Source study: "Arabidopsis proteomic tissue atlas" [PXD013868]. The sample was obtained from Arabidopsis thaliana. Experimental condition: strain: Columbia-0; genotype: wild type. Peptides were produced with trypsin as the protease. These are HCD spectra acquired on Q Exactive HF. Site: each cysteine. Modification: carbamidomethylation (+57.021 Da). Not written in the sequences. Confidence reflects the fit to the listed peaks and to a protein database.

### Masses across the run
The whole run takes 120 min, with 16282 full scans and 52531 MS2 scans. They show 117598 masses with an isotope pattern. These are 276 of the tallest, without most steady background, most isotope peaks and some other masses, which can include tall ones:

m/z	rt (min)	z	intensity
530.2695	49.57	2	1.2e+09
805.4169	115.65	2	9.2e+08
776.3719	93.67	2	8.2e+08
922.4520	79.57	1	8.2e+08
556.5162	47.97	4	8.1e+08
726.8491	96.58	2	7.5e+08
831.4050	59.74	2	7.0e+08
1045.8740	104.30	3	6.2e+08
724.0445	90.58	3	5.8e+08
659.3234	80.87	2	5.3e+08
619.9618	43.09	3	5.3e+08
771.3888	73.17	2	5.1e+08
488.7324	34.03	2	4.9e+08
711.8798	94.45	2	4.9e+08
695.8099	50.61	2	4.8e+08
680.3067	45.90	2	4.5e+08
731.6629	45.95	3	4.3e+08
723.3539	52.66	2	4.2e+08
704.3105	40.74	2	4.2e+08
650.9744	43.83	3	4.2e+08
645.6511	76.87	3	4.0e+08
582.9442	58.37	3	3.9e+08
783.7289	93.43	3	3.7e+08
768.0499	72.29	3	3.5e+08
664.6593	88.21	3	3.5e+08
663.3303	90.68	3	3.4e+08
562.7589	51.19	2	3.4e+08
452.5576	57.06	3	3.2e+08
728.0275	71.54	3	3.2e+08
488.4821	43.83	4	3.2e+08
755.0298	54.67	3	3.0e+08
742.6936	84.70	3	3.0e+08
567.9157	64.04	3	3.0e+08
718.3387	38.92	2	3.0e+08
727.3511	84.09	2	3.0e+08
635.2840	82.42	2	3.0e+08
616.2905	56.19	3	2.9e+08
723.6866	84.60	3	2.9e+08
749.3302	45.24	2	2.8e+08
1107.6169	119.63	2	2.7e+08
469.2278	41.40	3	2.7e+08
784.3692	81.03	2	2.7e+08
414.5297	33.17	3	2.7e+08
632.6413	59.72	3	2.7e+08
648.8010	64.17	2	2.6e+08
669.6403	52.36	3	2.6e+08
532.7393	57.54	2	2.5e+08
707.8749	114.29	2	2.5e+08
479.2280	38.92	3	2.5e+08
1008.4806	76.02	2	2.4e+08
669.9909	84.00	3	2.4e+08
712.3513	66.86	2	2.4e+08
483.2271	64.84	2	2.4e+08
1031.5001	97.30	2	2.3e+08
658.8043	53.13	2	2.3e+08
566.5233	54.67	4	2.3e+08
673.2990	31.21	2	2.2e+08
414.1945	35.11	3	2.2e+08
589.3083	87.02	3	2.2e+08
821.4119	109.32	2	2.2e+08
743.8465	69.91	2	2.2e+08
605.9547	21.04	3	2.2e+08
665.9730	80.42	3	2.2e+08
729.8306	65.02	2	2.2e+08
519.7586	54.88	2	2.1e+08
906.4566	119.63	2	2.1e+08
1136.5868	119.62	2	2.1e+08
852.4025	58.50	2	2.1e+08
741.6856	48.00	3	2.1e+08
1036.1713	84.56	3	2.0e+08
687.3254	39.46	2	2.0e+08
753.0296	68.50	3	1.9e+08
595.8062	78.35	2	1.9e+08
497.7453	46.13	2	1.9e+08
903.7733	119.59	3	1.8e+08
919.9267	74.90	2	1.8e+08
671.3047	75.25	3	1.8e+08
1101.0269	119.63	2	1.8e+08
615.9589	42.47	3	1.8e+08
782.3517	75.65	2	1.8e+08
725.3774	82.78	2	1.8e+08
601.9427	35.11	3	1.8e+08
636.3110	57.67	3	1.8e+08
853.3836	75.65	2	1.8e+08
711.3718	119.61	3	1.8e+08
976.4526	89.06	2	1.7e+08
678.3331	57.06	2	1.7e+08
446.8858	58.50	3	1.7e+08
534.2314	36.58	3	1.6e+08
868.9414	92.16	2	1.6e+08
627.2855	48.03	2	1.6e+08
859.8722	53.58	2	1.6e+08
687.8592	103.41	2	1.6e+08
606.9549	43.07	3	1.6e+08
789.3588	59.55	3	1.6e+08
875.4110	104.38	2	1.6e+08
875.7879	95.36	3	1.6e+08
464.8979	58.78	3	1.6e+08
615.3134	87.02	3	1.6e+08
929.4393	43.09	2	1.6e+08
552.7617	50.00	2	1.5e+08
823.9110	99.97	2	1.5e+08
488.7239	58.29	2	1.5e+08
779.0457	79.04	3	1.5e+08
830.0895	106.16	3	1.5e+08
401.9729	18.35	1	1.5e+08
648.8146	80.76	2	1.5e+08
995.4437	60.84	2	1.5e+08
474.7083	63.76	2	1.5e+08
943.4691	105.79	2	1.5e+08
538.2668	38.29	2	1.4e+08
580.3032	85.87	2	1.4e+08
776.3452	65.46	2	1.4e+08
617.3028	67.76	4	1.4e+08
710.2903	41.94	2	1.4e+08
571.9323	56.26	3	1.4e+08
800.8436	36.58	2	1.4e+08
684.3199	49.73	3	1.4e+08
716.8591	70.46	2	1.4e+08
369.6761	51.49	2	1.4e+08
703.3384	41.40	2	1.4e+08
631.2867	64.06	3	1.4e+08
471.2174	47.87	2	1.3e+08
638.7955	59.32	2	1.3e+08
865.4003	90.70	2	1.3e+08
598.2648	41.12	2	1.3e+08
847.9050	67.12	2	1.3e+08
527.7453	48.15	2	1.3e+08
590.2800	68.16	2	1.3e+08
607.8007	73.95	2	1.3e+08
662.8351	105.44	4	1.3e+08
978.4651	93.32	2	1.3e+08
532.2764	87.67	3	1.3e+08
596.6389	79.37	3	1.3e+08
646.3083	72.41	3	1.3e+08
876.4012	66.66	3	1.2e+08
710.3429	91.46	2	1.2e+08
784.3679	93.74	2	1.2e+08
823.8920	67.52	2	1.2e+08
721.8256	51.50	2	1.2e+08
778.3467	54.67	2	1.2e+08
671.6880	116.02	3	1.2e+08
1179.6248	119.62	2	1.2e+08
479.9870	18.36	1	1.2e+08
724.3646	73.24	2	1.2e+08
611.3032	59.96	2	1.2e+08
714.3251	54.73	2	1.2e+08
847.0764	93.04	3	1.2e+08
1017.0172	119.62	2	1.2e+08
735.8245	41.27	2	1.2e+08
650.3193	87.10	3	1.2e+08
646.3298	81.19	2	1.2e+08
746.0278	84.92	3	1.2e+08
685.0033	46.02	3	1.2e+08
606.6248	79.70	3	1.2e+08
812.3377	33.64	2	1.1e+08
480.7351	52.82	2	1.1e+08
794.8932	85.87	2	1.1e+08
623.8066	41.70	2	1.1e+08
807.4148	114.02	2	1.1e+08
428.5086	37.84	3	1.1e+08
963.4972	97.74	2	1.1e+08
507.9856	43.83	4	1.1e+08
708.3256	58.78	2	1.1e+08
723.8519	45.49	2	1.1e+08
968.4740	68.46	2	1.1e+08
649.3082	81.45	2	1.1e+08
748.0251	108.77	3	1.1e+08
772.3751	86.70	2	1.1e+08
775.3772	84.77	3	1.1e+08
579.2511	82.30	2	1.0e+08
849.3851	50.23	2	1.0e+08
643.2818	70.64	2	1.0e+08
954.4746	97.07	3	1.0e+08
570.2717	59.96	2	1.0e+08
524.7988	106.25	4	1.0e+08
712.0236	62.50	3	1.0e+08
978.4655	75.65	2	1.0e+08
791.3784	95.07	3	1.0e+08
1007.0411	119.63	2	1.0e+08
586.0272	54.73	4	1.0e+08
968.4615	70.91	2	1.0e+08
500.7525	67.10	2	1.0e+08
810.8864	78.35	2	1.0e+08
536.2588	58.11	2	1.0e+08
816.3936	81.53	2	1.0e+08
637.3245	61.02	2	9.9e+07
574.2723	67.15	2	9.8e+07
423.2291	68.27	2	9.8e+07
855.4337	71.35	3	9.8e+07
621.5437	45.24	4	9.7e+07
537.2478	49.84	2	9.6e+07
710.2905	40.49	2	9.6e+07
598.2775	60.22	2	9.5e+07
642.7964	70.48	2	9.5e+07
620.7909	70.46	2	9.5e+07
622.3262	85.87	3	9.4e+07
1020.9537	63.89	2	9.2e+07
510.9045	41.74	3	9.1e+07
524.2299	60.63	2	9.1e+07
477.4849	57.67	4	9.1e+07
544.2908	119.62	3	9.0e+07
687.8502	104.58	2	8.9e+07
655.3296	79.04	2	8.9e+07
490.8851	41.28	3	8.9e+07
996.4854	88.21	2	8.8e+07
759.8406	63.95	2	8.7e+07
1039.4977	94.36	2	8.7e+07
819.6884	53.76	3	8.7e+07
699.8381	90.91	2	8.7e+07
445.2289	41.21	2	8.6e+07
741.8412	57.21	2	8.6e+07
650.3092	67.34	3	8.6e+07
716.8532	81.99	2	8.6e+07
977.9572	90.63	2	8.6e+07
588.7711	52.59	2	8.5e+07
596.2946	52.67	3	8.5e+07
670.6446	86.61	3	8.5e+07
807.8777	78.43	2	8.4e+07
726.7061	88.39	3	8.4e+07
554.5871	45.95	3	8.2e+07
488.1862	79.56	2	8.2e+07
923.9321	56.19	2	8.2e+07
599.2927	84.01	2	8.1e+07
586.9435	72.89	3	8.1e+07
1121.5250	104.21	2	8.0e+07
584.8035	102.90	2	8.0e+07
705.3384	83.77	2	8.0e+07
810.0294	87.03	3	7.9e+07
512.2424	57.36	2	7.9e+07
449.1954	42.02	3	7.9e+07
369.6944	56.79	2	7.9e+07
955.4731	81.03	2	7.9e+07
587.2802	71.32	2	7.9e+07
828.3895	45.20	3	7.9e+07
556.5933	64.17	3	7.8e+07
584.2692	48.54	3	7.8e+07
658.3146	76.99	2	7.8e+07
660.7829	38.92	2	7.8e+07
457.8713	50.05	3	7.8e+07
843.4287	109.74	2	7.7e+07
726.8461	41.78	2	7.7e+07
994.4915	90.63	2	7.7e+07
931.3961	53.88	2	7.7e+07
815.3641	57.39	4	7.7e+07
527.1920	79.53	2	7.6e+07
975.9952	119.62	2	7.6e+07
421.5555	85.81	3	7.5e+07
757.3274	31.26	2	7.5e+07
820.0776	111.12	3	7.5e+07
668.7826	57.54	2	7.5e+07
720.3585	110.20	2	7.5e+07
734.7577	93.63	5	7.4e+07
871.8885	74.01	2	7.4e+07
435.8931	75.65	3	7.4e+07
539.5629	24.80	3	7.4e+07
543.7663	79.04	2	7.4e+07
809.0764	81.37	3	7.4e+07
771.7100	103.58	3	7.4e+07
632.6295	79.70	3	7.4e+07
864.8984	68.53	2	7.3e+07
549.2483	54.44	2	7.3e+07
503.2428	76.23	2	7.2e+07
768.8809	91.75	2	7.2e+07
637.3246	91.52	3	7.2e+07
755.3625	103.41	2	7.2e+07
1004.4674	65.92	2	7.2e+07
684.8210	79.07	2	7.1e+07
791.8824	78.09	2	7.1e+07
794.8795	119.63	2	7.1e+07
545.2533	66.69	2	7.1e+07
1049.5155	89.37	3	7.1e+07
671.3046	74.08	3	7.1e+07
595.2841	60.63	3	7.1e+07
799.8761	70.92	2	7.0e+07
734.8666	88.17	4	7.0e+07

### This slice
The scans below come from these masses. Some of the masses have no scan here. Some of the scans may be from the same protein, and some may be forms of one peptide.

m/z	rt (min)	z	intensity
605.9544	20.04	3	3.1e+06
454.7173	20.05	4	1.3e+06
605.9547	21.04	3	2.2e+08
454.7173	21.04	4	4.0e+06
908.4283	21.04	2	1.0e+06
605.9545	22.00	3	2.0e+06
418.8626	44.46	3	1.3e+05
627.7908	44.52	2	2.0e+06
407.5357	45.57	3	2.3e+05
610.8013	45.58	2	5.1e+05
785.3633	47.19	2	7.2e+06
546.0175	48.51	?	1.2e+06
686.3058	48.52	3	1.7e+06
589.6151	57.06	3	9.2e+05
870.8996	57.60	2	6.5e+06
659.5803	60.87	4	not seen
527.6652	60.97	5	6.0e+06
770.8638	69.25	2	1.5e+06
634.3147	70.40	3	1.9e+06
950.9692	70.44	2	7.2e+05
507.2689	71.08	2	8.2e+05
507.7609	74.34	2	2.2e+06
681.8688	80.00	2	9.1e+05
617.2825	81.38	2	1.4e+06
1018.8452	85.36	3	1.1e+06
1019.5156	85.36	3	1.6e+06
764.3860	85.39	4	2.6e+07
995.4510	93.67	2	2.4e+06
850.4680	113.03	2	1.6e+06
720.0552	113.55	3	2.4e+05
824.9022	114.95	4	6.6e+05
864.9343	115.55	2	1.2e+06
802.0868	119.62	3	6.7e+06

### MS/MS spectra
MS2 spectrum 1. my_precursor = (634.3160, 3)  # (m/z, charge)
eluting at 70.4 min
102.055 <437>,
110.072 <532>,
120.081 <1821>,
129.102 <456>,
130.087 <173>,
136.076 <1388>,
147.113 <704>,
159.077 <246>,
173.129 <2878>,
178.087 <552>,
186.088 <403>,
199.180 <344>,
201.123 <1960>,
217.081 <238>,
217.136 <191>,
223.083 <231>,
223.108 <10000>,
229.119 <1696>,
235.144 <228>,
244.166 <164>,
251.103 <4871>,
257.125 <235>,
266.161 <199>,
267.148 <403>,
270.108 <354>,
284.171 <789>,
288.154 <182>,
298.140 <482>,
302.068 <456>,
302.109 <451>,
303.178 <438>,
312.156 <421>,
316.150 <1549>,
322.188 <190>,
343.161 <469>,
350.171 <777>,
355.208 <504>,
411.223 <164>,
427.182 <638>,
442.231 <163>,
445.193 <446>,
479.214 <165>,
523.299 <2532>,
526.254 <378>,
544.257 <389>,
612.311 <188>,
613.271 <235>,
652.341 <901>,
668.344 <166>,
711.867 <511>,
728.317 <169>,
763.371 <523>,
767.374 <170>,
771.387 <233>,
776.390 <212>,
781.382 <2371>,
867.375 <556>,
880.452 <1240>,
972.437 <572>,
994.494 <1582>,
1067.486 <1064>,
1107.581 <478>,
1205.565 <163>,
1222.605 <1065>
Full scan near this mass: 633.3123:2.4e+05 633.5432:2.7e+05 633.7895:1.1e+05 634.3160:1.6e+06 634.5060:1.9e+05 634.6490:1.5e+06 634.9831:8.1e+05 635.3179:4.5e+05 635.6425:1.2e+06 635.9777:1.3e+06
Match: SYVESIDLNVEEPAAHK (confidence 0.99)
Annotation:
147.113,y1
284.171,y2
355.208,y3
523.299,y5
652.341,y6
781.382,y7
880.452,y8
994.494,y9
1107.581,y10
1222.605,y11
668.344,y12(2+)
711.867,y13(2+)
776.390,y14(2+)
251.103,b2
350.171,b3
479.214,b4
129.102,y1-H2O
130.087,y1-NH3
266.161,y2-H2O
267.148,y2-NH3
763.371,y7-H2O
767.374,y14-H2O(2+)
223.108,a2
173.129,int SI-CO
201.123,int SI
217.081,int ES
229.119,int VE
298.140,int EPA
316.150,int VES
343.161,int DLN
427.182,int EEPA
442.231,int DLNV
445.193,int ESID
102.055,imm. E
110.072,imm. H
136.076,imm. Y

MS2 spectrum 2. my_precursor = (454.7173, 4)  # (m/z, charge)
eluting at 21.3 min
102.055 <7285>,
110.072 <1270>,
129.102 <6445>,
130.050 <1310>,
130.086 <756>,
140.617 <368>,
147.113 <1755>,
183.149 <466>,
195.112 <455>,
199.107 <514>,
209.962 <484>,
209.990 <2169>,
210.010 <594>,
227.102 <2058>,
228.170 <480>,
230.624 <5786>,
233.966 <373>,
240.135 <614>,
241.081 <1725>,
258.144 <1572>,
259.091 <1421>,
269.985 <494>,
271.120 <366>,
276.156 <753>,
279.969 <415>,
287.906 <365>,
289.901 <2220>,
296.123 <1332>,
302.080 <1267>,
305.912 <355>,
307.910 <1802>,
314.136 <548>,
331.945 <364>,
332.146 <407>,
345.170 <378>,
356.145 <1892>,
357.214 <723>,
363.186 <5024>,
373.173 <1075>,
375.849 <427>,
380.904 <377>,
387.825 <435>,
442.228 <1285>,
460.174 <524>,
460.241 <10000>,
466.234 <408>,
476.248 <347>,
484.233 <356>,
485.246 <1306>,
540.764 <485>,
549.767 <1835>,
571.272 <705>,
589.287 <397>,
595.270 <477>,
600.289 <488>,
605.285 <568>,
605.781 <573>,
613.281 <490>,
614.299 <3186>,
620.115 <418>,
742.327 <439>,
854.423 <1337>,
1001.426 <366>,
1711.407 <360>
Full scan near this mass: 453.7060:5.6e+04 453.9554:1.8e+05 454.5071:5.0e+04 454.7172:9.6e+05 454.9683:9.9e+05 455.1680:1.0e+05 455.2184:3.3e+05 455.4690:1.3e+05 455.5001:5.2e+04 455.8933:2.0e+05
Match: KVEEEKPEEEEPSEK (confidence 0.99)
Annotation:
147.113,y1
276.156,y2
363.186,y3
460.241,y4
230.624,y4(2+)
589.287,y5
228.170,b2
357.214,b3
485.246,b8(2+)
549.767,b9(2+)
614.299,b10(2+)
129.102,y1-H2O
130.086,y1-NH3
258.144,y2-H2O
442.228,y4-H2O
571.272,y5-H2O
476.248,b8-H2O(2+)
540.764,b9-H2O(2+)
605.285,b10-H2O(2+)
605.781,b10-NH3(2+)
199.107,int PE-CO
227.102,int PE
241.081,int EE-H2O
259.091,int EE
296.123,int EPS-H2O
314.136,int EPS
356.145,int PEE
102.055,imm. E

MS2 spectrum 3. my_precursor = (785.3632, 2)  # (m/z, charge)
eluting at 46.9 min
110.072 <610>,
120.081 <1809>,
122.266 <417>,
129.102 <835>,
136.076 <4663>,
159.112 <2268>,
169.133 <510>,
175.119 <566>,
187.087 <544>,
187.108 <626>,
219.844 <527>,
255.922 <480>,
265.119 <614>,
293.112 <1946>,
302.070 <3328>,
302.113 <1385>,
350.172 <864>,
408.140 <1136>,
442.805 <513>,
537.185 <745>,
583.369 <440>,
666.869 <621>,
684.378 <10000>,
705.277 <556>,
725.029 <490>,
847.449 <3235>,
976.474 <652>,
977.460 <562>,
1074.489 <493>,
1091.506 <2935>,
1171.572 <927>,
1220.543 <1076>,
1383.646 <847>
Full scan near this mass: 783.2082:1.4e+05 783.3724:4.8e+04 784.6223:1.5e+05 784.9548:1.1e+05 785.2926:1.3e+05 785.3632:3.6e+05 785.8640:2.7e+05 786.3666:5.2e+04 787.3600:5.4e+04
Match: SVYEDEYPQGQVR (confidence 0.99)
Annotation:
175.119,y1
684.378,y6
847.449,y7
976.474,y8
1091.506,y9
1220.543,y10
187.108,b2
350.172,b3
1074.489,y9-NH3
705.277,b6-H2O
159.112,a2
265.119,int YE-CO
293.112,int YE
408.140,int YED
537.185,int YEDE
136.076,imm. Y

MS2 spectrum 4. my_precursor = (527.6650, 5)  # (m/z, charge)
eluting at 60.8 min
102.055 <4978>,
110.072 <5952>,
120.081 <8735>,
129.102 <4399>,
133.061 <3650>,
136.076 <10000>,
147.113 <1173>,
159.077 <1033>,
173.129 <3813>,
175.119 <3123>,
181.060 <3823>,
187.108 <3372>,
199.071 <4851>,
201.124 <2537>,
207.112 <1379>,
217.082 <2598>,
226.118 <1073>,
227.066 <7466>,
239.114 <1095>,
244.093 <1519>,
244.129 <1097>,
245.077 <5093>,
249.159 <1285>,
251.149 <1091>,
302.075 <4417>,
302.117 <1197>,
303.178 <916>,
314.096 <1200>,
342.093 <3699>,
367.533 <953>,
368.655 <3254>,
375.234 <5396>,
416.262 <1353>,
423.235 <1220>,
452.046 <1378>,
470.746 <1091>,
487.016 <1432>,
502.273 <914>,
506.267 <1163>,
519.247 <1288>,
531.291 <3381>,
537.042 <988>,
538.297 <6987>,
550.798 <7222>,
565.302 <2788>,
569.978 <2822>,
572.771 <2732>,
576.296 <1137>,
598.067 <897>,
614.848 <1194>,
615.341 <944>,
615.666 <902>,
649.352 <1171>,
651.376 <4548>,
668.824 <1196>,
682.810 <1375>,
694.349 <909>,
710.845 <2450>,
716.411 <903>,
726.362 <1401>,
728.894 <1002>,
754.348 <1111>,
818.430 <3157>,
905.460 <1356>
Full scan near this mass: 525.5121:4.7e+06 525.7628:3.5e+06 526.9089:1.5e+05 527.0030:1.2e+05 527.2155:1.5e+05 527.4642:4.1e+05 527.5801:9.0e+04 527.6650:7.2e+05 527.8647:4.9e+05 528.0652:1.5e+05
Match: EDDESITHHIIDKPSAGHLYLSR as its M+1 isotope (confidence 0.99)
Annotation:
175.119,y1
375.234,y3
538.297,y4
651.376,y5
423.235,y7(2+)
502.273,y9(2+)
550.798,y10(2+)
367.533,y10(3+)
614.848,y11(2+)
728.894,y13(2+)
615.341,y16(3+)
245.077,b2
227.066,b2-H2O
342.093,b3-H2O
102.055,a1
217.082,a2
159.077,int SA
173.129,int SI-CO
201.124,int SI
239.114,int TH
244.129,int DK
251.149,int HI
110.072,imm. H
136.076,imm. Y

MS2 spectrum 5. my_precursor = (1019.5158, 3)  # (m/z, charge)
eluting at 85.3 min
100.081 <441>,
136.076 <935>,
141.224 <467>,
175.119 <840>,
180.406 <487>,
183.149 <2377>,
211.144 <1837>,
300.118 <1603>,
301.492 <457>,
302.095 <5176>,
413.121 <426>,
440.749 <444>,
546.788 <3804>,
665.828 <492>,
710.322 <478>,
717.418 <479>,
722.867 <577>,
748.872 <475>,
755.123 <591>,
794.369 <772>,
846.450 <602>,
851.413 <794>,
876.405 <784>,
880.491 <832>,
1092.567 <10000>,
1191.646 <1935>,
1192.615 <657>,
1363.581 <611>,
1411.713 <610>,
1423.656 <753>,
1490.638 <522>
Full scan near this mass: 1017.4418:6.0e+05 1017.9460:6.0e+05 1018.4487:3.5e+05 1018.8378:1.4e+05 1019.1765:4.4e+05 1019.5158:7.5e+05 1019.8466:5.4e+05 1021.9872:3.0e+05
Match: IPPPHLSPFVDNEAEGYVPDYAETIKR as its M+2 isotope (confidence 0.85)
Annotation:
175.119,y1
717.418,y6
880.491,y7
440.749,y7(2+)
1092.567,y9
546.788,y9(2+)
1191.646,y10
1411.713,y12
211.144,b2
748.872,b14-H2O(2+)
183.149,a2
136.076,imm. Y

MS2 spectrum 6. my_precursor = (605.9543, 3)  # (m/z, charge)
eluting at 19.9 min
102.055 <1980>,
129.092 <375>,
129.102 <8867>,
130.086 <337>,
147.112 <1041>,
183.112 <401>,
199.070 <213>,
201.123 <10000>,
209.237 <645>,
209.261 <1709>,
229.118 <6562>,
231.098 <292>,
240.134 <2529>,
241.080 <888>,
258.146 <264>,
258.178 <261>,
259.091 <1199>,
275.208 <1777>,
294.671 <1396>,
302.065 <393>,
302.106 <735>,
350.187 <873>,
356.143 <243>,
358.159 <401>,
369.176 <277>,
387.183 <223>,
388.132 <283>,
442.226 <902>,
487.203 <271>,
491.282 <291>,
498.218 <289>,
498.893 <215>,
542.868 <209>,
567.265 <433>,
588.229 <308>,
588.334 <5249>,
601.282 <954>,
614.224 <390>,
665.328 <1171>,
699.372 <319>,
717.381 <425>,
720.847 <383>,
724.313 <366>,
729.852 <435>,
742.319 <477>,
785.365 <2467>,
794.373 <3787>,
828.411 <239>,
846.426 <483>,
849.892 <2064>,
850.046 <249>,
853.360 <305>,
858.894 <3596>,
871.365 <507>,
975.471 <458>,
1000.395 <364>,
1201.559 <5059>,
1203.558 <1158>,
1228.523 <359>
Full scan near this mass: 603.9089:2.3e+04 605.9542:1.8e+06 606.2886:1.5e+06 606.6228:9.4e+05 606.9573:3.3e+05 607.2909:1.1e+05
Match: VEEEKPEEEEPSEKK (confidence 0.99)
Annotation:
147.112,y1
275.208,y2
491.282,y4
588.334,y5
294.671,y5(2+)
717.381,y6
846.426,y7
975.471,y8
1201.559,y10
601.282,y10(2+)
665.328,y11(2+)
729.852,y12(2+)
794.373,y13(2+)
858.894,y14(2+)
229.118,b2
358.159,b3
487.203,b4
1228.523,b10
129.102,y1-H2O
130.086,y1-NH3
258.178,y2-NH3
699.372,y6-H2O
350.187,y6-H2O(2+)
828.411,y7-H2O
720.847,y12-H2O(2+)
785.365,y13-H2O(2+)
849.892,y14-H2O(2+)
201.123,a2
231.098,int EE-CO
240.134,int EK-H2O
241.080,int EE-H2O
258.146,int EK
259.091,int EE
356.143,int PEE
388.132,int EEE
102.055,imm. E

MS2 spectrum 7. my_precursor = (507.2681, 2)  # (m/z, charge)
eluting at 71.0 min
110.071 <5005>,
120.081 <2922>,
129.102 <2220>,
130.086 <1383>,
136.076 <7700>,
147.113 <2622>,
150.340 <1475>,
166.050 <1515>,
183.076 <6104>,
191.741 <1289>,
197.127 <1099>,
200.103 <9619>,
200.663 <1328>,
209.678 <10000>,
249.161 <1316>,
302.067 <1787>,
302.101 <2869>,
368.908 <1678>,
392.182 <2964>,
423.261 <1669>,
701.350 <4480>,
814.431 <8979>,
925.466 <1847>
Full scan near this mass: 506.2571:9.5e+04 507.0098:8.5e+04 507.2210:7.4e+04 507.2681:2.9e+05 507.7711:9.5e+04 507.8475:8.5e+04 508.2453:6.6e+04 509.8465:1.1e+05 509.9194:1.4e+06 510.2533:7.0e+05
Match: AQLYDYLK (confidence 0.98)
Annotation:
147.113,y1
423.261,y3
701.350,y5
814.431,y6
200.103,b2
129.102,y1-H2O
130.086,y1-NH3
925.466,y7-NH3
183.076,b2-NH3
392.182,int LYD
136.076,imm. Y

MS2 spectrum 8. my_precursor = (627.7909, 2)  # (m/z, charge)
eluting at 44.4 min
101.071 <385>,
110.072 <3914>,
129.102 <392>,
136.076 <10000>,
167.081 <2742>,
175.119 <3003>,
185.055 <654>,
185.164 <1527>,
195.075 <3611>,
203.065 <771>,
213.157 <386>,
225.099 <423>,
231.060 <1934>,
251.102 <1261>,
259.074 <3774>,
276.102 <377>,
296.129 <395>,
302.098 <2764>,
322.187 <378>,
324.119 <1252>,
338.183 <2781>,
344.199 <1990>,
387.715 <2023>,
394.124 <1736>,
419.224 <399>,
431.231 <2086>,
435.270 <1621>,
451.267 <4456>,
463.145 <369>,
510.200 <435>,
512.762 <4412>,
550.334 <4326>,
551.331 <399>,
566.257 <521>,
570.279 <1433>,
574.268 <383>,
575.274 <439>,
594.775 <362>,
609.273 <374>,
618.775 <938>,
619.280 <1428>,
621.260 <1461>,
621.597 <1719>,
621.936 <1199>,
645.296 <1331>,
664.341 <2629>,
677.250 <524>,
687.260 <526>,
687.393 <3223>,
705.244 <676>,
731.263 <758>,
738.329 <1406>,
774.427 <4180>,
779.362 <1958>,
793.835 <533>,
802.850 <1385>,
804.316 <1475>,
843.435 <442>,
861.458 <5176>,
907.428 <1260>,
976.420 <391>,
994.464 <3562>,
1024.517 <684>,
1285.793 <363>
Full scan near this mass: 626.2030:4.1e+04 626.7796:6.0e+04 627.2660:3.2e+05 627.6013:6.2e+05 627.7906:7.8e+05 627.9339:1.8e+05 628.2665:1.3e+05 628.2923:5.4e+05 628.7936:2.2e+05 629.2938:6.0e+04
Match: DDYSSHVIYR (confidence 0.99)
Annotation:
175.119,y1
338.183,y2
451.267,y3
550.334,y4
687.393,y5
344.199,y5(2+)
774.427,y6
387.715,y6(2+)
861.458,y7
431.231,y7(2+)
1024.517,y8
512.762,y8(2+)
570.279,y9(2+)
231.060,b2
394.124,b3
705.244,b6
804.316,b7
843.435,y7-H2O
463.145,b4-H2O
203.065,a2
677.250,a6
618.775,precursor-H2O(2+)
619.280,precursor-NH3(2+)
185.164,int VI-CO
213.157,int VI
225.099,int SH
251.102,int YS
110.072,imm. H
136.076,imm. Y

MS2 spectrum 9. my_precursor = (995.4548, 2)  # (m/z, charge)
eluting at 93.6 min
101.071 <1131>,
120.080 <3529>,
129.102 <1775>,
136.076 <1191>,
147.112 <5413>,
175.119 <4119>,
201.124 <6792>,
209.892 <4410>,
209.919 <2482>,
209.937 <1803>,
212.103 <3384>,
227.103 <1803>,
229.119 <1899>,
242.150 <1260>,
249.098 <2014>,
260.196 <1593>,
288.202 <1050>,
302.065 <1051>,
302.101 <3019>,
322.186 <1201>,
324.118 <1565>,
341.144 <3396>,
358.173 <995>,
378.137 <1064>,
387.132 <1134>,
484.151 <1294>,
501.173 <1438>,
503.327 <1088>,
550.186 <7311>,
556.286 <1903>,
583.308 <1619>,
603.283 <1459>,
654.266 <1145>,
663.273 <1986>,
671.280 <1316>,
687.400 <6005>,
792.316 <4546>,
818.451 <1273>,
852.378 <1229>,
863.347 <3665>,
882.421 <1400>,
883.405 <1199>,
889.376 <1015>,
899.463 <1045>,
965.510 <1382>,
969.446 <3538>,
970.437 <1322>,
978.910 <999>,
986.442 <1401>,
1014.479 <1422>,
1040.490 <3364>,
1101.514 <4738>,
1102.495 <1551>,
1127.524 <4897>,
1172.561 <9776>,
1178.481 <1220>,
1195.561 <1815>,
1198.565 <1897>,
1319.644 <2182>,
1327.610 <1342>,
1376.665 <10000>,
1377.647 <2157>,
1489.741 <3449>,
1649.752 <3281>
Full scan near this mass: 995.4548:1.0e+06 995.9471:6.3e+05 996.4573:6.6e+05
Match: NPECLGFASDTEIYAFR (confidence 0.99)
Annotation:
175.119,y1
322.186,y2
556.286,y4
899.463,y7
1014.479,y8
1101.514,y9
1172.561,y10
1319.644,y11
1376.665,y12
1489.741,y13
1649.752,y14
212.103,b2
341.144,b3
501.173,b4
671.280,b6
889.376,b8
882.421,y7-NH3
324.118,b3-NH3
484.151,b4-NH3
654.266,b6-NH3
986.442,precursor-H2O(2+)
227.103,int PE
387.132,int PEC
120.080,imm. F
136.076,imm. Y

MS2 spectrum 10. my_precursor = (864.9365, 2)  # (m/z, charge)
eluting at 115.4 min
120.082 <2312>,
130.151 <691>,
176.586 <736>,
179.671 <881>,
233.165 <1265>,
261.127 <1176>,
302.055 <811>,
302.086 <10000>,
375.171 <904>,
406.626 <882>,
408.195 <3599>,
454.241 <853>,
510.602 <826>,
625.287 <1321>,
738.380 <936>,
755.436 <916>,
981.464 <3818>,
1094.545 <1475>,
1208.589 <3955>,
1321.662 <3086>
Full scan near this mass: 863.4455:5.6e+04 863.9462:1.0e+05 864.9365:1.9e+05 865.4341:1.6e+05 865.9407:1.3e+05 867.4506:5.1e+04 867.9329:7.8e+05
Match: FLM(+15.99)LNLNEIESSFR (confidence 0.90)
Annotation:
625.287,y5
738.380,y6
981.464,y8
1094.545,y9
1208.589,y10
1321.662,y11
408.195,b3
233.165,a2
261.127,int LM(+15.99)
375.171,int M(+15.99)LN
120.082,imm. F

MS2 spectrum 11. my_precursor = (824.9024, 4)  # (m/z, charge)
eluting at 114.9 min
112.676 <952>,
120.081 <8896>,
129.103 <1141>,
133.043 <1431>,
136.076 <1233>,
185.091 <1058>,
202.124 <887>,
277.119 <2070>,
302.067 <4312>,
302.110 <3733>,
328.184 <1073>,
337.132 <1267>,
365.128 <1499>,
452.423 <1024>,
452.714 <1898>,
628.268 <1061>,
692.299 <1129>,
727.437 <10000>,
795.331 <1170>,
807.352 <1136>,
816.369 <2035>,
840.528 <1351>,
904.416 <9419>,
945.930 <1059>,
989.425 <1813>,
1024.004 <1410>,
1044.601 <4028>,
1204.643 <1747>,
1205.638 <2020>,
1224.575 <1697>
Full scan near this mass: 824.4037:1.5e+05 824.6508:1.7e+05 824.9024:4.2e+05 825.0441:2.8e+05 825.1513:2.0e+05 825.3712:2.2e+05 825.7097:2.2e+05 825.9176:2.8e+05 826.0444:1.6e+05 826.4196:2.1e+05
Match: DDNHKPEM(+15.99)ALAYTQFEALCGFIPLQELK as its M+2 isotope (confidence 0.55)
Annotation:
727.437,y6
840.528,y7
1044.601,y9
1204.643,y10
989.425,b17(2+)
129.103,y1-H2O
692.299,b12-H2O(2+)
807.352,b14-NH3(2+)
277.119,int FE
365.128,int CGF
120.081,imm. F
133.043,imm. C(cam)
136.076,imm. Y
1205.638,y10 13C

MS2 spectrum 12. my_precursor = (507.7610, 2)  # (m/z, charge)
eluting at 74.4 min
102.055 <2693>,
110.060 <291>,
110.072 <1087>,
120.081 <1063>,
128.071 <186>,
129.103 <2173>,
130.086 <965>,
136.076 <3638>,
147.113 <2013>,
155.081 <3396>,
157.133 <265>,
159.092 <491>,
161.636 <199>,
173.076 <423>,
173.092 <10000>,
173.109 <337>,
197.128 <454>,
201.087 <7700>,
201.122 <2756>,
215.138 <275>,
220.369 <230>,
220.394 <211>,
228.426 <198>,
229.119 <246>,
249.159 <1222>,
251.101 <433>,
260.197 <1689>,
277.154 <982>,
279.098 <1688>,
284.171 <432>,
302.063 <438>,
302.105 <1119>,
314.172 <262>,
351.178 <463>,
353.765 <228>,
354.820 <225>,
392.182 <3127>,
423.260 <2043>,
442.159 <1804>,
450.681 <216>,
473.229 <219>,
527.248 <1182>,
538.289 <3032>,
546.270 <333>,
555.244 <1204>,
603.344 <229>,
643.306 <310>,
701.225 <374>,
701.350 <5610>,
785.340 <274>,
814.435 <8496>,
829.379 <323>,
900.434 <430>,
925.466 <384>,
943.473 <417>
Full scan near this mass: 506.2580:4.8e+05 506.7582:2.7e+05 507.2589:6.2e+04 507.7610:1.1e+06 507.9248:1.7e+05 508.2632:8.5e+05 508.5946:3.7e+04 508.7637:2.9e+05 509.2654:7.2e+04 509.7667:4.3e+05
Compared with scan 7, the neutral mass is about 0.99 Da heavier. Shared peaks include scan 7's y1, y3, y5 and y6. Moved by the same mass: scan 7's b2 to 201.087.
Match: AQ(+0.98)LYDYLK (confidence 0.99)
Annotation:
147.113,y1
260.197,y2
423.260,y3
538.289,y4
701.350,y5
351.178,y5(2+)
814.435,y6
943.473,y7
201.087,b2
314.172,b3
129.103,y1-H2O
130.086,y1-NH3
925.466,y7-H2O
173.092,a2
249.159,int LY-CO
251.101,int YD-CO
277.154,int LY
279.098,int YD
392.182,int LYD
442.159,int YDY
555.244,int LYDY
136.076,imm. Y

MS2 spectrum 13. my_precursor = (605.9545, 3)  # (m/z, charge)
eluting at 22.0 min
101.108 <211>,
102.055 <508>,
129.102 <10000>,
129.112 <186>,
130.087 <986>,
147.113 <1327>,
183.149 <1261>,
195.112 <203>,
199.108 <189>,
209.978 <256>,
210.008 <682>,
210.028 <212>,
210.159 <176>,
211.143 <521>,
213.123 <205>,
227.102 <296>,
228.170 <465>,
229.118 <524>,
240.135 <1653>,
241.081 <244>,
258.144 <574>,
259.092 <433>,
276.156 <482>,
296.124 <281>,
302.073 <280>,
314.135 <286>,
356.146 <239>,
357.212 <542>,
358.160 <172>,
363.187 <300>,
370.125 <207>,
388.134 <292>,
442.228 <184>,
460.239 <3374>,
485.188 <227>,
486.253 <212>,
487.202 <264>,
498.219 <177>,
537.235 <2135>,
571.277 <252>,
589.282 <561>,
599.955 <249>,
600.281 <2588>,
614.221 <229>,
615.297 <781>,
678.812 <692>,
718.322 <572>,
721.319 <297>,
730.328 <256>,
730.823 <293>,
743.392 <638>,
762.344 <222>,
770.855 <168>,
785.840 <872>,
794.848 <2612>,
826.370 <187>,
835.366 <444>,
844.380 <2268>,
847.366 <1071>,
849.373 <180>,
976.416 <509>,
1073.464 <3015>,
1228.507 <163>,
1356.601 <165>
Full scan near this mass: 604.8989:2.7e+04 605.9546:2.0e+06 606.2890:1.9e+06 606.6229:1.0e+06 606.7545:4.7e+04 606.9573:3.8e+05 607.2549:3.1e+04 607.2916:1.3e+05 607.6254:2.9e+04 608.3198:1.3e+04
The same neutral mass as scan 2, in a different charge state. Recurring here: scan 2's b2, b3, y1, y2, y3, y4 and y5.
Match: KVEEEKPEEEEPSEK (confidence 0.99)
Annotation:
147.113,y1
276.156,y2
363.187,y3
460.239,y4
589.282,y5
718.322,y6
847.366,y7
976.416,y8
1073.464,y9
537.235,y9(2+)
730.328,y12(2+)
794.848,y13(2+)
844.380,y14(2+)
228.170,b2
357.212,b3
486.253,b4
615.297,b5
743.392,b6
1356.601,b11
678.812,b11(2+)
770.855,b13(2+)
835.366,b14(2+)
129.102,y1-H2O
130.087,y1-NH3
258.144,y2-H2O
442.228,y4-H2O
571.277,y5-H2O
721.319,y12-H2O(2+)
785.840,y13-H2O(2+)
210.159,b2-H2O
211.143,b2-NH3
762.344,b13-NH3(2+)
826.370,b14-H2O(2+)
101.108,a1
599.955,precursor-H2O(3+)
600.281,precursor-NH3(3+)
199.108,int PE-CO
227.102,int PE
229.118,int VE
241.081,int EE-H2O
259.092,int EE
296.124,int EPS-H2O
314.135,int EPS
356.146,int PEE
358.160,int VEE
370.125,int EEE-H2O
388.134,int EEE
485.188,int PEEE
487.202,int VEEE
102.055,imm. E
730.823,y12(2+) 13C

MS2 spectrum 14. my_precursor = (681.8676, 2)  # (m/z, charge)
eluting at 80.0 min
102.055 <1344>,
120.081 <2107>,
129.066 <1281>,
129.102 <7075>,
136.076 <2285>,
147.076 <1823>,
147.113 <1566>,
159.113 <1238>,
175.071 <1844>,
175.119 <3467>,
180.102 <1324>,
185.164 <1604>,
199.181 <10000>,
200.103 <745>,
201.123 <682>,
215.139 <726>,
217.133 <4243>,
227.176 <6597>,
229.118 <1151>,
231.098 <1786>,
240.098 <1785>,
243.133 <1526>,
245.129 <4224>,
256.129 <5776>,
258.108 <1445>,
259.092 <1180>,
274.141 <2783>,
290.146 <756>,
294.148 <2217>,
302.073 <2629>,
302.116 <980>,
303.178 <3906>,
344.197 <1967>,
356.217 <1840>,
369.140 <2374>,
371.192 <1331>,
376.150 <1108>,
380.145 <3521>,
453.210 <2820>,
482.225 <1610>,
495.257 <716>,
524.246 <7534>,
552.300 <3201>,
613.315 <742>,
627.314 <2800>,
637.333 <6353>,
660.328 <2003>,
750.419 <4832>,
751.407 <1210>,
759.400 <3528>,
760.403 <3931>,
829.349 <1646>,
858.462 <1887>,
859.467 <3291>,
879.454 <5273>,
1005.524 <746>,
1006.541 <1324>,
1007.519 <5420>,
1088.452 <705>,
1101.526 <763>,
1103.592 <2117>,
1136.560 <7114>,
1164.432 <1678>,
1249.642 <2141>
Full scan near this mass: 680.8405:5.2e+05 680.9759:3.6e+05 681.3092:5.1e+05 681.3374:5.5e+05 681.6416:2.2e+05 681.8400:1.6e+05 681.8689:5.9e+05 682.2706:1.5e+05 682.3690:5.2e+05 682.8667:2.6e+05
Match: ILEQELLAYDR (confidence 0.99)
Annotation:
175.119,y1
290.146,y2
453.210,y3
524.246,y4
637.333,y5
750.419,y6
879.454,y7
1007.519,y8
1136.560,y9
1249.642,y10
227.176,b2
356.217,b3
613.315,b5
495.257,y8-H2O(2+)
199.181,a2
215.139,int LE-CO
240.098,int EQ-H2O
243.133,int LE
258.108,int EQ
371.192,int LEQ
102.055,imm. E
136.076,imm. Y

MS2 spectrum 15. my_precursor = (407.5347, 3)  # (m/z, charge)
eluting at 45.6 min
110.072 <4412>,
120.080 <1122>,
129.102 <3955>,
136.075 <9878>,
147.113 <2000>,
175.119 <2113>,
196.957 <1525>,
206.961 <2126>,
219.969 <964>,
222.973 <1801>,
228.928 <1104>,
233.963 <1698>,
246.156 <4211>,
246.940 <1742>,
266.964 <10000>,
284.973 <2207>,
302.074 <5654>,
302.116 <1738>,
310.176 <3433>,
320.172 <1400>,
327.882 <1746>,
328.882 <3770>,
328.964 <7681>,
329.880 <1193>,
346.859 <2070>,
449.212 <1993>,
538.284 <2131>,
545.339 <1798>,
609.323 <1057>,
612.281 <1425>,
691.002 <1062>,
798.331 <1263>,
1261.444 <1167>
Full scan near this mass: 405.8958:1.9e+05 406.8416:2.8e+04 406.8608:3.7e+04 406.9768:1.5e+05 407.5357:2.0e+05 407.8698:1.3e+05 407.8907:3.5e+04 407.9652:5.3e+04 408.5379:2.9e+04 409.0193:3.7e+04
Match: YREYADIYK (confidence 0.99)
Annotation:
147.113,y1
310.176,y2
538.284,y4
609.323,y5
320.172,b2
449.212,b3
612.281,b4
798.331,b6
129.102,y1-H2O
136.075,imm. Y

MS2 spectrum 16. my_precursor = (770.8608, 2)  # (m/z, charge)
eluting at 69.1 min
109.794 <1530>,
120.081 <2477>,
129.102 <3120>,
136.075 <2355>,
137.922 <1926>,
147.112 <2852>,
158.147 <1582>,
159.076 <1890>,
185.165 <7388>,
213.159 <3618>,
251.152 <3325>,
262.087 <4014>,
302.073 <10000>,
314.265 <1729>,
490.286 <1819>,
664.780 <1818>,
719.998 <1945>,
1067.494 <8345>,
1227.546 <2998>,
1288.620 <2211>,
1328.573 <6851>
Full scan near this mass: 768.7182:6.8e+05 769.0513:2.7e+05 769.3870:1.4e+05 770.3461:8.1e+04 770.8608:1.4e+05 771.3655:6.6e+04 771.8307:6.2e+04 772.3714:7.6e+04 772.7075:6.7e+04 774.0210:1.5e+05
Match: VLTCGEEFDLETK (confidence 0.90)
Annotation:
147.112,y1
490.286,y4
1067.494,y9
1328.573,y11
664.780,y11(2+)
213.159,b2
129.102,y1-H2O
185.165,a2
262.087,int TC
120.081,imm. F

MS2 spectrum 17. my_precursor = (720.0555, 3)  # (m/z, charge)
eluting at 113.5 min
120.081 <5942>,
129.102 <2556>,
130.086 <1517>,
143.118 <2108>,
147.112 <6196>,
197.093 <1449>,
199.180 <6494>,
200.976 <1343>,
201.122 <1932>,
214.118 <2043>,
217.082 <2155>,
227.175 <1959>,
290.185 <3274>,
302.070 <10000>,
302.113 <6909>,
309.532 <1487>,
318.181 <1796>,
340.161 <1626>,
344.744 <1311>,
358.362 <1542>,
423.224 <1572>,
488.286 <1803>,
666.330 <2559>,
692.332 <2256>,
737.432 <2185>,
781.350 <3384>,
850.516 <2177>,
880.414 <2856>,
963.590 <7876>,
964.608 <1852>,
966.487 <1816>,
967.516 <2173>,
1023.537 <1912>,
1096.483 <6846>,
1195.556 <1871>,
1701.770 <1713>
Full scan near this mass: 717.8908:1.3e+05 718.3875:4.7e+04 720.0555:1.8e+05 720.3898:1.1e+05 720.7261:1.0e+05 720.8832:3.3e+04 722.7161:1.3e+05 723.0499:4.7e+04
Match: LLAGRPELLVSEVDGWFEK (confidence 0.99)
Annotation:
147.112,y1
423.224,y3
666.330,y5
781.350,y6
880.414,y7
1096.483,y9
1195.556,y10
966.487,y17(2+)
227.175,b2
737.432,b7
850.516,b8
963.590,b9
129.102,y1-H2O
130.086,y1-NH3
199.180,a2
217.082,int SE
120.081,imm. F

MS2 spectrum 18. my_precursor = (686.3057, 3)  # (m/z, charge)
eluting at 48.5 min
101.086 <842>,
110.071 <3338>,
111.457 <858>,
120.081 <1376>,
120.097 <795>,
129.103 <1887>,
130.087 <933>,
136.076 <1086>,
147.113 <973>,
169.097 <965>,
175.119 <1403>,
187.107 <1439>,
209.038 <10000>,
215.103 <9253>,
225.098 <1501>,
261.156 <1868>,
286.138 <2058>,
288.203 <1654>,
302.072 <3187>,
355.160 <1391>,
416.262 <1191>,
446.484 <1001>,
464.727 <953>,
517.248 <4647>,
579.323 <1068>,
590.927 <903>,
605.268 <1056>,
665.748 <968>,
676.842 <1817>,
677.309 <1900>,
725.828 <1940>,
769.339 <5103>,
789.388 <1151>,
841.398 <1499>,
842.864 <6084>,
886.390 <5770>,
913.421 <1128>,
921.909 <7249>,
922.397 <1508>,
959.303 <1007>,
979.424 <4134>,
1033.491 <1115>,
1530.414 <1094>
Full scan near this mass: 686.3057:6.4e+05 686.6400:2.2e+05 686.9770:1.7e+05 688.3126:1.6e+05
Match: VDASFSSQSN(+0.98)DREESELR (confidence 0.98)
Annotation:
175.119,y1
288.203,y2
1033.491,y8
517.248,y8(2+)
725.828,y12(2+)
769.339,y13(2+)
886.390,y15(2+)
921.909,y16(2+)
979.424,y17(2+)
215.103,b2
286.138,b3
355.160,b4-H2O
187.107,a2
120.081,imm. F

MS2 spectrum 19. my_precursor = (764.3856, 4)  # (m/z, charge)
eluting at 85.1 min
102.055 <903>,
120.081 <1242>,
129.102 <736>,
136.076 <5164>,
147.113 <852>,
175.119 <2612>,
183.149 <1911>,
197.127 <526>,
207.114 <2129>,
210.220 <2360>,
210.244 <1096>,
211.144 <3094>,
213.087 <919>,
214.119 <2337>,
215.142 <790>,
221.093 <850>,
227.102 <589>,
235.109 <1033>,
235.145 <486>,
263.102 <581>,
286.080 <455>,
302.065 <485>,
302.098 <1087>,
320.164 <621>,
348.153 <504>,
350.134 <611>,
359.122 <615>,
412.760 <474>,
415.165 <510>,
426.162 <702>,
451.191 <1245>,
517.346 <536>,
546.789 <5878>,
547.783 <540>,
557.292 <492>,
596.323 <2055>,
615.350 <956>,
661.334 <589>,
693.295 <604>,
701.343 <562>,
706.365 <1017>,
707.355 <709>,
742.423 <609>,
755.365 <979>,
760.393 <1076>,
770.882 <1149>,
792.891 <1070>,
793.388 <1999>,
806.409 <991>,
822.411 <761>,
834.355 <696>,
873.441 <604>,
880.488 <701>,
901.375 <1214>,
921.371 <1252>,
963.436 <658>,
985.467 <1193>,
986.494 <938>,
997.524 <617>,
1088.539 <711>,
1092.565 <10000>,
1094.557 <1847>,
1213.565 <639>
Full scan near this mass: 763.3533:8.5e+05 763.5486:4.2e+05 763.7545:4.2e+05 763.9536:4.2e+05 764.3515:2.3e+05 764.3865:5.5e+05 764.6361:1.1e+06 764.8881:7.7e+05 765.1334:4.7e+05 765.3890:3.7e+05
Match: IPPPHLSPFVDNEAEGYVPDYAETIKR (confidence 0.90)
Annotation:
175.119,y1
517.346,y4
880.488,y7
1092.565,y9
546.789,y9(2+)
596.323,y10(2+)
706.365,y12(2+)
770.882,y13(2+)
806.409,y14(2+)
985.467,y17(2+)
211.144,b2
742.423,b7
822.411,b15(2+)
183.149,a2
197.127,int VP
207.114,int YA-CO
213.087,int PD
221.093,int GY
235.109,int YA
350.134,int EGY
359.122,int DNE
102.055,imm. E
120.081,imm. F
136.076,imm. Y

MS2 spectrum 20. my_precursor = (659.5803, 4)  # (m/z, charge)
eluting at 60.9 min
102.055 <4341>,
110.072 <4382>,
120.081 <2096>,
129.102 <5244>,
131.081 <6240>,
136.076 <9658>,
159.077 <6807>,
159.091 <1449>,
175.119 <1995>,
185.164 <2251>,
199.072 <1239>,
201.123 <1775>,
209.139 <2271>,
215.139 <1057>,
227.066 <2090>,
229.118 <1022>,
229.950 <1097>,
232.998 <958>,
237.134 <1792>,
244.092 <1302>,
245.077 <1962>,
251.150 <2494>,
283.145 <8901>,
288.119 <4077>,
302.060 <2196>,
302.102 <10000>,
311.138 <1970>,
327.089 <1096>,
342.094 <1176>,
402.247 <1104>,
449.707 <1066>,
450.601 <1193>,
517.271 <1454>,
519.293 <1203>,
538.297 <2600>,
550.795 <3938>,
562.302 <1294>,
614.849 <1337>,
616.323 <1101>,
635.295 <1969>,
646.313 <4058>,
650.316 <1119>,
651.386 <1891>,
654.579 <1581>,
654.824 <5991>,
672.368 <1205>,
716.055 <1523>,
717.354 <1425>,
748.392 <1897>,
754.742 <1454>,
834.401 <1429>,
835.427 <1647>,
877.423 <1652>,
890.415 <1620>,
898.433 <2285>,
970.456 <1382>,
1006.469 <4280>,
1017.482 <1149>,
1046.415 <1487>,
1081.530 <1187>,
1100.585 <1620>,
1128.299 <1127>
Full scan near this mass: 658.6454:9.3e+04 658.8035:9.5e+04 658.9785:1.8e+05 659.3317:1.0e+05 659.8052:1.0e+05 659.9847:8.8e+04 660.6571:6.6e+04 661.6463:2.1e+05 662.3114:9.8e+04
Match: EDDESITHHIIDKPSAGHLYLSR as its M+2 isotope (confidence 0.90)
Annotation:
175.119,y1
538.297,y4
651.386,y5
1100.585,y10
550.795,y10(2+)
614.849,y11(2+)
672.368,y12(2+)
835.427,y22(3+)
245.077,b2
227.066,b2-H2O
342.094,b3-H2O
1046.415,b9-H2O
102.055,a1
654.579,precursor-H2O(4+)
654.824,precursor-NH3(4+)
110.072,imm. H
136.076,imm. Y

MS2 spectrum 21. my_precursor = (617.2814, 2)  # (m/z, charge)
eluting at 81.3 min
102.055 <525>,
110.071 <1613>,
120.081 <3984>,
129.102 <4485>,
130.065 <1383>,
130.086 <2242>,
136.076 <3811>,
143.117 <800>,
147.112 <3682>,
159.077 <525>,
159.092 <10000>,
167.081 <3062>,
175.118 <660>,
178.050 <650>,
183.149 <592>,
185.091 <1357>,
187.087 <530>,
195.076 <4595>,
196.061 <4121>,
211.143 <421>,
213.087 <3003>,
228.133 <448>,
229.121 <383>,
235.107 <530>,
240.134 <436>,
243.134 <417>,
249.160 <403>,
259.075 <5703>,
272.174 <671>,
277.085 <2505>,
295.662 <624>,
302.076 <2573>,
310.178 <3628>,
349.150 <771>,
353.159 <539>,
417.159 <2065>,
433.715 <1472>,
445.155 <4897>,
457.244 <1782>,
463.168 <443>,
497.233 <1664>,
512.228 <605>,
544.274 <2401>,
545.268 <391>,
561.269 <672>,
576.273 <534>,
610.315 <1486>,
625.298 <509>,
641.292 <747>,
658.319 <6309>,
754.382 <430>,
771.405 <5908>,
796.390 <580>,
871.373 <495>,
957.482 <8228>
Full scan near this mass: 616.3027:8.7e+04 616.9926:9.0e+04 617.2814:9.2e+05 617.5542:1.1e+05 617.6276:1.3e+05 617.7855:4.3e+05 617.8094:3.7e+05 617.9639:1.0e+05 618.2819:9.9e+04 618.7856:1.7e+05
Match: EM(+15.99)WLNSFYK (confidence 0.99)
Annotation:
147.112,y1
310.178,y2
457.244,y3
544.274,y4
658.319,y5
771.405,y6
957.482,y7
277.085,b2
463.168,b3
129.102,y1-H2O
130.086,y1-NH3
641.292,y5-NH3
754.382,y6-NH3
213.087,b2-CH4SO
259.075,b2-H2O
445.155,b3-H2O
102.055,a1
228.133,int LN
235.107,int SF
349.150,int NSF
120.081,imm. F
136.076,imm. Y
159.092,imm. W

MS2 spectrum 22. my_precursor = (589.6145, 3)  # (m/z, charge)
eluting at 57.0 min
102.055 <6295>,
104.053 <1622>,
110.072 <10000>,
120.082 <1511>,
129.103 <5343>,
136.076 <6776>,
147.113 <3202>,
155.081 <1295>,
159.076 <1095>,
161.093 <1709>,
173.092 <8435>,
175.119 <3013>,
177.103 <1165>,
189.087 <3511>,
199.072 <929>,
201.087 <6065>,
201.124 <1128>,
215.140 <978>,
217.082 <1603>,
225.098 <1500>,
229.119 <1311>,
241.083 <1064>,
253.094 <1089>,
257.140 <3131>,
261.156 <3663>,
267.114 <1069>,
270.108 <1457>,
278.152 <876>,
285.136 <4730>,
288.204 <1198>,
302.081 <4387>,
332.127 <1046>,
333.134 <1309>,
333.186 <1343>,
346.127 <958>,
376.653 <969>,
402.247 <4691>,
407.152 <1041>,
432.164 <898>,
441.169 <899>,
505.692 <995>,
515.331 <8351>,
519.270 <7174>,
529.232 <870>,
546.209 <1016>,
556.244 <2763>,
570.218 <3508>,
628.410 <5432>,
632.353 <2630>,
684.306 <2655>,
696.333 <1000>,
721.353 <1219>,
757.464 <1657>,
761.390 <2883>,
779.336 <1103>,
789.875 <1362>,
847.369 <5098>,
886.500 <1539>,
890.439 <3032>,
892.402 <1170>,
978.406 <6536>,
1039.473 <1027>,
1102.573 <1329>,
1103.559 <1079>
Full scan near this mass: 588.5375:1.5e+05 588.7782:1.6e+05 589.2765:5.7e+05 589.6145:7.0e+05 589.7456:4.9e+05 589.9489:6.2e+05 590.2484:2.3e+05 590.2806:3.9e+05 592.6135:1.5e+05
Match: TSHSDHSEEEILNLR (confidence 0.99)
Annotation:
175.119,y1
288.204,y2
402.247,y3
515.331,y4
628.410,y5
757.464,y6
886.500,y7
1102.573,y9
721.353,y12(2+)
789.875,y13(2+)
189.087,b2
333.134,b6(2+)
376.653,b7(2+)
441.169,b8(2+)
505.692,b9(2+)
570.218,b10(2+)
432.164,b8-H2O(2+)
161.093,a2
346.127,int SEE
102.055,imm. E
110.072,imm. H

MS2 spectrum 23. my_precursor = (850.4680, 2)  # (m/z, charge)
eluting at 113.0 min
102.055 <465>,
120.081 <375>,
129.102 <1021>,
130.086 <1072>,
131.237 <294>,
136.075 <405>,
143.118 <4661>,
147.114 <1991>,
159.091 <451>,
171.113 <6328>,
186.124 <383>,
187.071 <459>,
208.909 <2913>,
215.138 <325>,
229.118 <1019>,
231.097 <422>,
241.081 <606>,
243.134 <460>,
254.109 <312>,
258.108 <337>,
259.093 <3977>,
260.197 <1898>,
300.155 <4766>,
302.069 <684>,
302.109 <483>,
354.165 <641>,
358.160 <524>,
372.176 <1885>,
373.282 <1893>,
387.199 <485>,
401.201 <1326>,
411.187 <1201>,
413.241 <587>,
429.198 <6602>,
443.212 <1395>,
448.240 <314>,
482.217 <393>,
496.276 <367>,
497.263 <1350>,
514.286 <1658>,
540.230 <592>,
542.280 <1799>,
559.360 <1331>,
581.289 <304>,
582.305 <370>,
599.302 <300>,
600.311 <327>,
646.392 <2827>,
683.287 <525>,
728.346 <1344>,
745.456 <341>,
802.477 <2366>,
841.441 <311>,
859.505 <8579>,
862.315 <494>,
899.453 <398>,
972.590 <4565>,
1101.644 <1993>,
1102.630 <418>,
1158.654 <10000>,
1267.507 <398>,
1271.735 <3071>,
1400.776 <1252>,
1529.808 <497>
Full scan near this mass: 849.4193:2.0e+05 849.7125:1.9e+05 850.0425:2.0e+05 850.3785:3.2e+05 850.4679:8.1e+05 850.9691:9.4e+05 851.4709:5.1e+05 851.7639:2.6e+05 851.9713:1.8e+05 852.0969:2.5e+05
Match: AVEELGELGGVSWLLK (confidence 0.99)
Annotation:
147.114,y1
260.197,y2
373.282,y3
559.360,y4
646.392,y5
745.456,y6
802.477,y7
859.505,y8
972.590,y9
1101.644,y10
1158.654,y11
1271.735,y12
1400.776,y13
1529.808,y14
171.113,b2
300.155,b3
429.198,b4
542.280,b5
599.302,b6
728.346,b7
841.441,b8
129.102,y1-H2O
130.086,y1-NH3
411.187,b4-H2O
581.289,b6-H2O
143.118,a2
401.201,a4
514.286,a5
187.071,int GE
215.138,int EL-CO
229.118,int VE
231.097,int EE-CO
241.081,int EE-H2O
243.134,int EL
259.093,int EE
354.165,int EEL-H2O
358.160,int VEE
372.176,int EEL
413.241,int LGEL
102.055,imm. E
159.091,imm. W

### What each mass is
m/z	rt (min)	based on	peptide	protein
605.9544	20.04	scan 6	VEEEKPEEEEPSEKK	NOP5-2
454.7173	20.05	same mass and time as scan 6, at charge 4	VEEEKPEEEEPSEKK	NOP5-2
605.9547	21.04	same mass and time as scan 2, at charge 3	KVEEEKPEEEEPSEK	NOP5-2
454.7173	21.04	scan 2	KVEEEKPEEEEPSEK	NOP5-2
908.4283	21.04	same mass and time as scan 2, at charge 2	KVEEEKPEEEEPSEK	NOP5-2
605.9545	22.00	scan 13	KVEEEKPEEEEPSEK	NOP5-2
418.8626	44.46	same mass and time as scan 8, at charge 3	DDYSSHVIYR	At1g14330/F14L17_7 (Q9M9S9)
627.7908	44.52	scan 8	DDYSSHVIYR	At1g14330/F14L17_7 (Q9M9S9)
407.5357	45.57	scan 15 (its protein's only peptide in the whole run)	YREYADIYK	Rab-GAP TBC domain-containing protein (A0A178V6P5) (rests on one peptide)
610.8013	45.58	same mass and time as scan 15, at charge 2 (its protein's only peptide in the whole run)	YREYADIYK	Rab-GAP TBC domain-containing protein (A0A178V6P5) (rests on one peptide)
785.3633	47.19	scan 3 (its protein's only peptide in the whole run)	SVYEDEYPQGQVR	POT4 (rests on one peptide)
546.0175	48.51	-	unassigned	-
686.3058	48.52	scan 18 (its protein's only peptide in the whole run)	VDASFSSQSN(+0.98)DREESELR	PES (rests on one peptide)
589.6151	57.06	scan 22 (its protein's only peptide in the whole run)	TSHSDHSEEEILNLR	KIN7O (rests on one peptide)
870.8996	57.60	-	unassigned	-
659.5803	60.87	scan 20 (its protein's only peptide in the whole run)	EDDESITHHIIDKPSAGHLYLSR as its M+2 isotope	PES (rests on one peptide)
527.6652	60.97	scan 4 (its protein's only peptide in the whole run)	EDDESITHHIIDKPSAGHLYLSR as its M+1 isotope	PES (rests on one peptide)
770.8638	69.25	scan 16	VLTCGEEFDLETK	At1g14330/F14L17_7 (Q9M9S9)
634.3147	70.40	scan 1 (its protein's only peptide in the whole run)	SYVESIDLNVEEPAAHK	AXL1 (rests on one peptide)
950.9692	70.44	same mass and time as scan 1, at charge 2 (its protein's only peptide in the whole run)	SYVESIDLNVEEPAAHK	AXL1 (rests on one peptide)
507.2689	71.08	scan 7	AQLYDYLK	NOP5-2 (or a close relative)
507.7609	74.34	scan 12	AQ(+0.98)LYDYLK	NOP5-2 (or a close relative)
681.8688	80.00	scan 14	ILEQELLAYDR	ESP1
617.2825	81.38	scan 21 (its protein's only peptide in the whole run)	EM(+15.99)WLNSFYK	TIC100 (rests on one peptide)
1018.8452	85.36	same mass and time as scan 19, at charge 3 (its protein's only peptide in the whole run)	IPPPHLSPFVDNEAEGYVPDYAETIKR	PES (rests on one peptide)
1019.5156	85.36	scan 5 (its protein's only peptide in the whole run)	IPPPHLSPFVDNEAEGYVPDYAETIKR as its M+2 isotope	PES (rests on one peptide)
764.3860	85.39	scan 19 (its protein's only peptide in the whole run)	IPPPHLSPFVDNEAEGYVPDYAETIKR	PES (rests on one peptide)
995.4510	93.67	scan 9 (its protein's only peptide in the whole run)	NPECLGFASDTEIYAFR	SBT6.1 (rests on one peptide)
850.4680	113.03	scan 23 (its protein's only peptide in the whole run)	AVEELGELGGVSWLLK	PUB9 (rests on one peptide)
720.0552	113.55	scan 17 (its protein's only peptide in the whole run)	LLAGRPELLVSEVDGWFEK	hypothetical protein (A0A7G2EQV0) (rests on one peptide)
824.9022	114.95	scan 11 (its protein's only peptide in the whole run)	DDNHKPEM(+15.99)ALAYTQFEALCGFIPLQELK as its M+2 isotope (uncertain)	PMI1, if the peptide is right (rests on one peptide)
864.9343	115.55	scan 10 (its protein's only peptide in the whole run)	FLM(+15.99)LNLNEIESSFR	Putative ATP-dependent RNA helicase (Q8RWX0) (rests on one peptide)
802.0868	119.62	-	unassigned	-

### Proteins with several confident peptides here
- Scans 2, 6, 7, 12 and 13: 3 peptides of Probable nucleolar protein 5-2 (NOP5-2, Q9MAB3). These scans cover residues 268-275 and 465-480 of its 533 residues. 1 of the peptides could also come from a close relative.
- Scans 4, 5, 18, 19 and 20: 3 peptides of Pescadillo homolog (PES, Q9LYK7). These scans cover residues 280-297, 375-397 and 425-451 of its 590 residues.
- Scans 8 and 16: 2 peptides of At1g14330/F14L17_7 (At1g14330, Q9M9S9). These scans cover residues 199-208 and 299-311 of its 441 residues.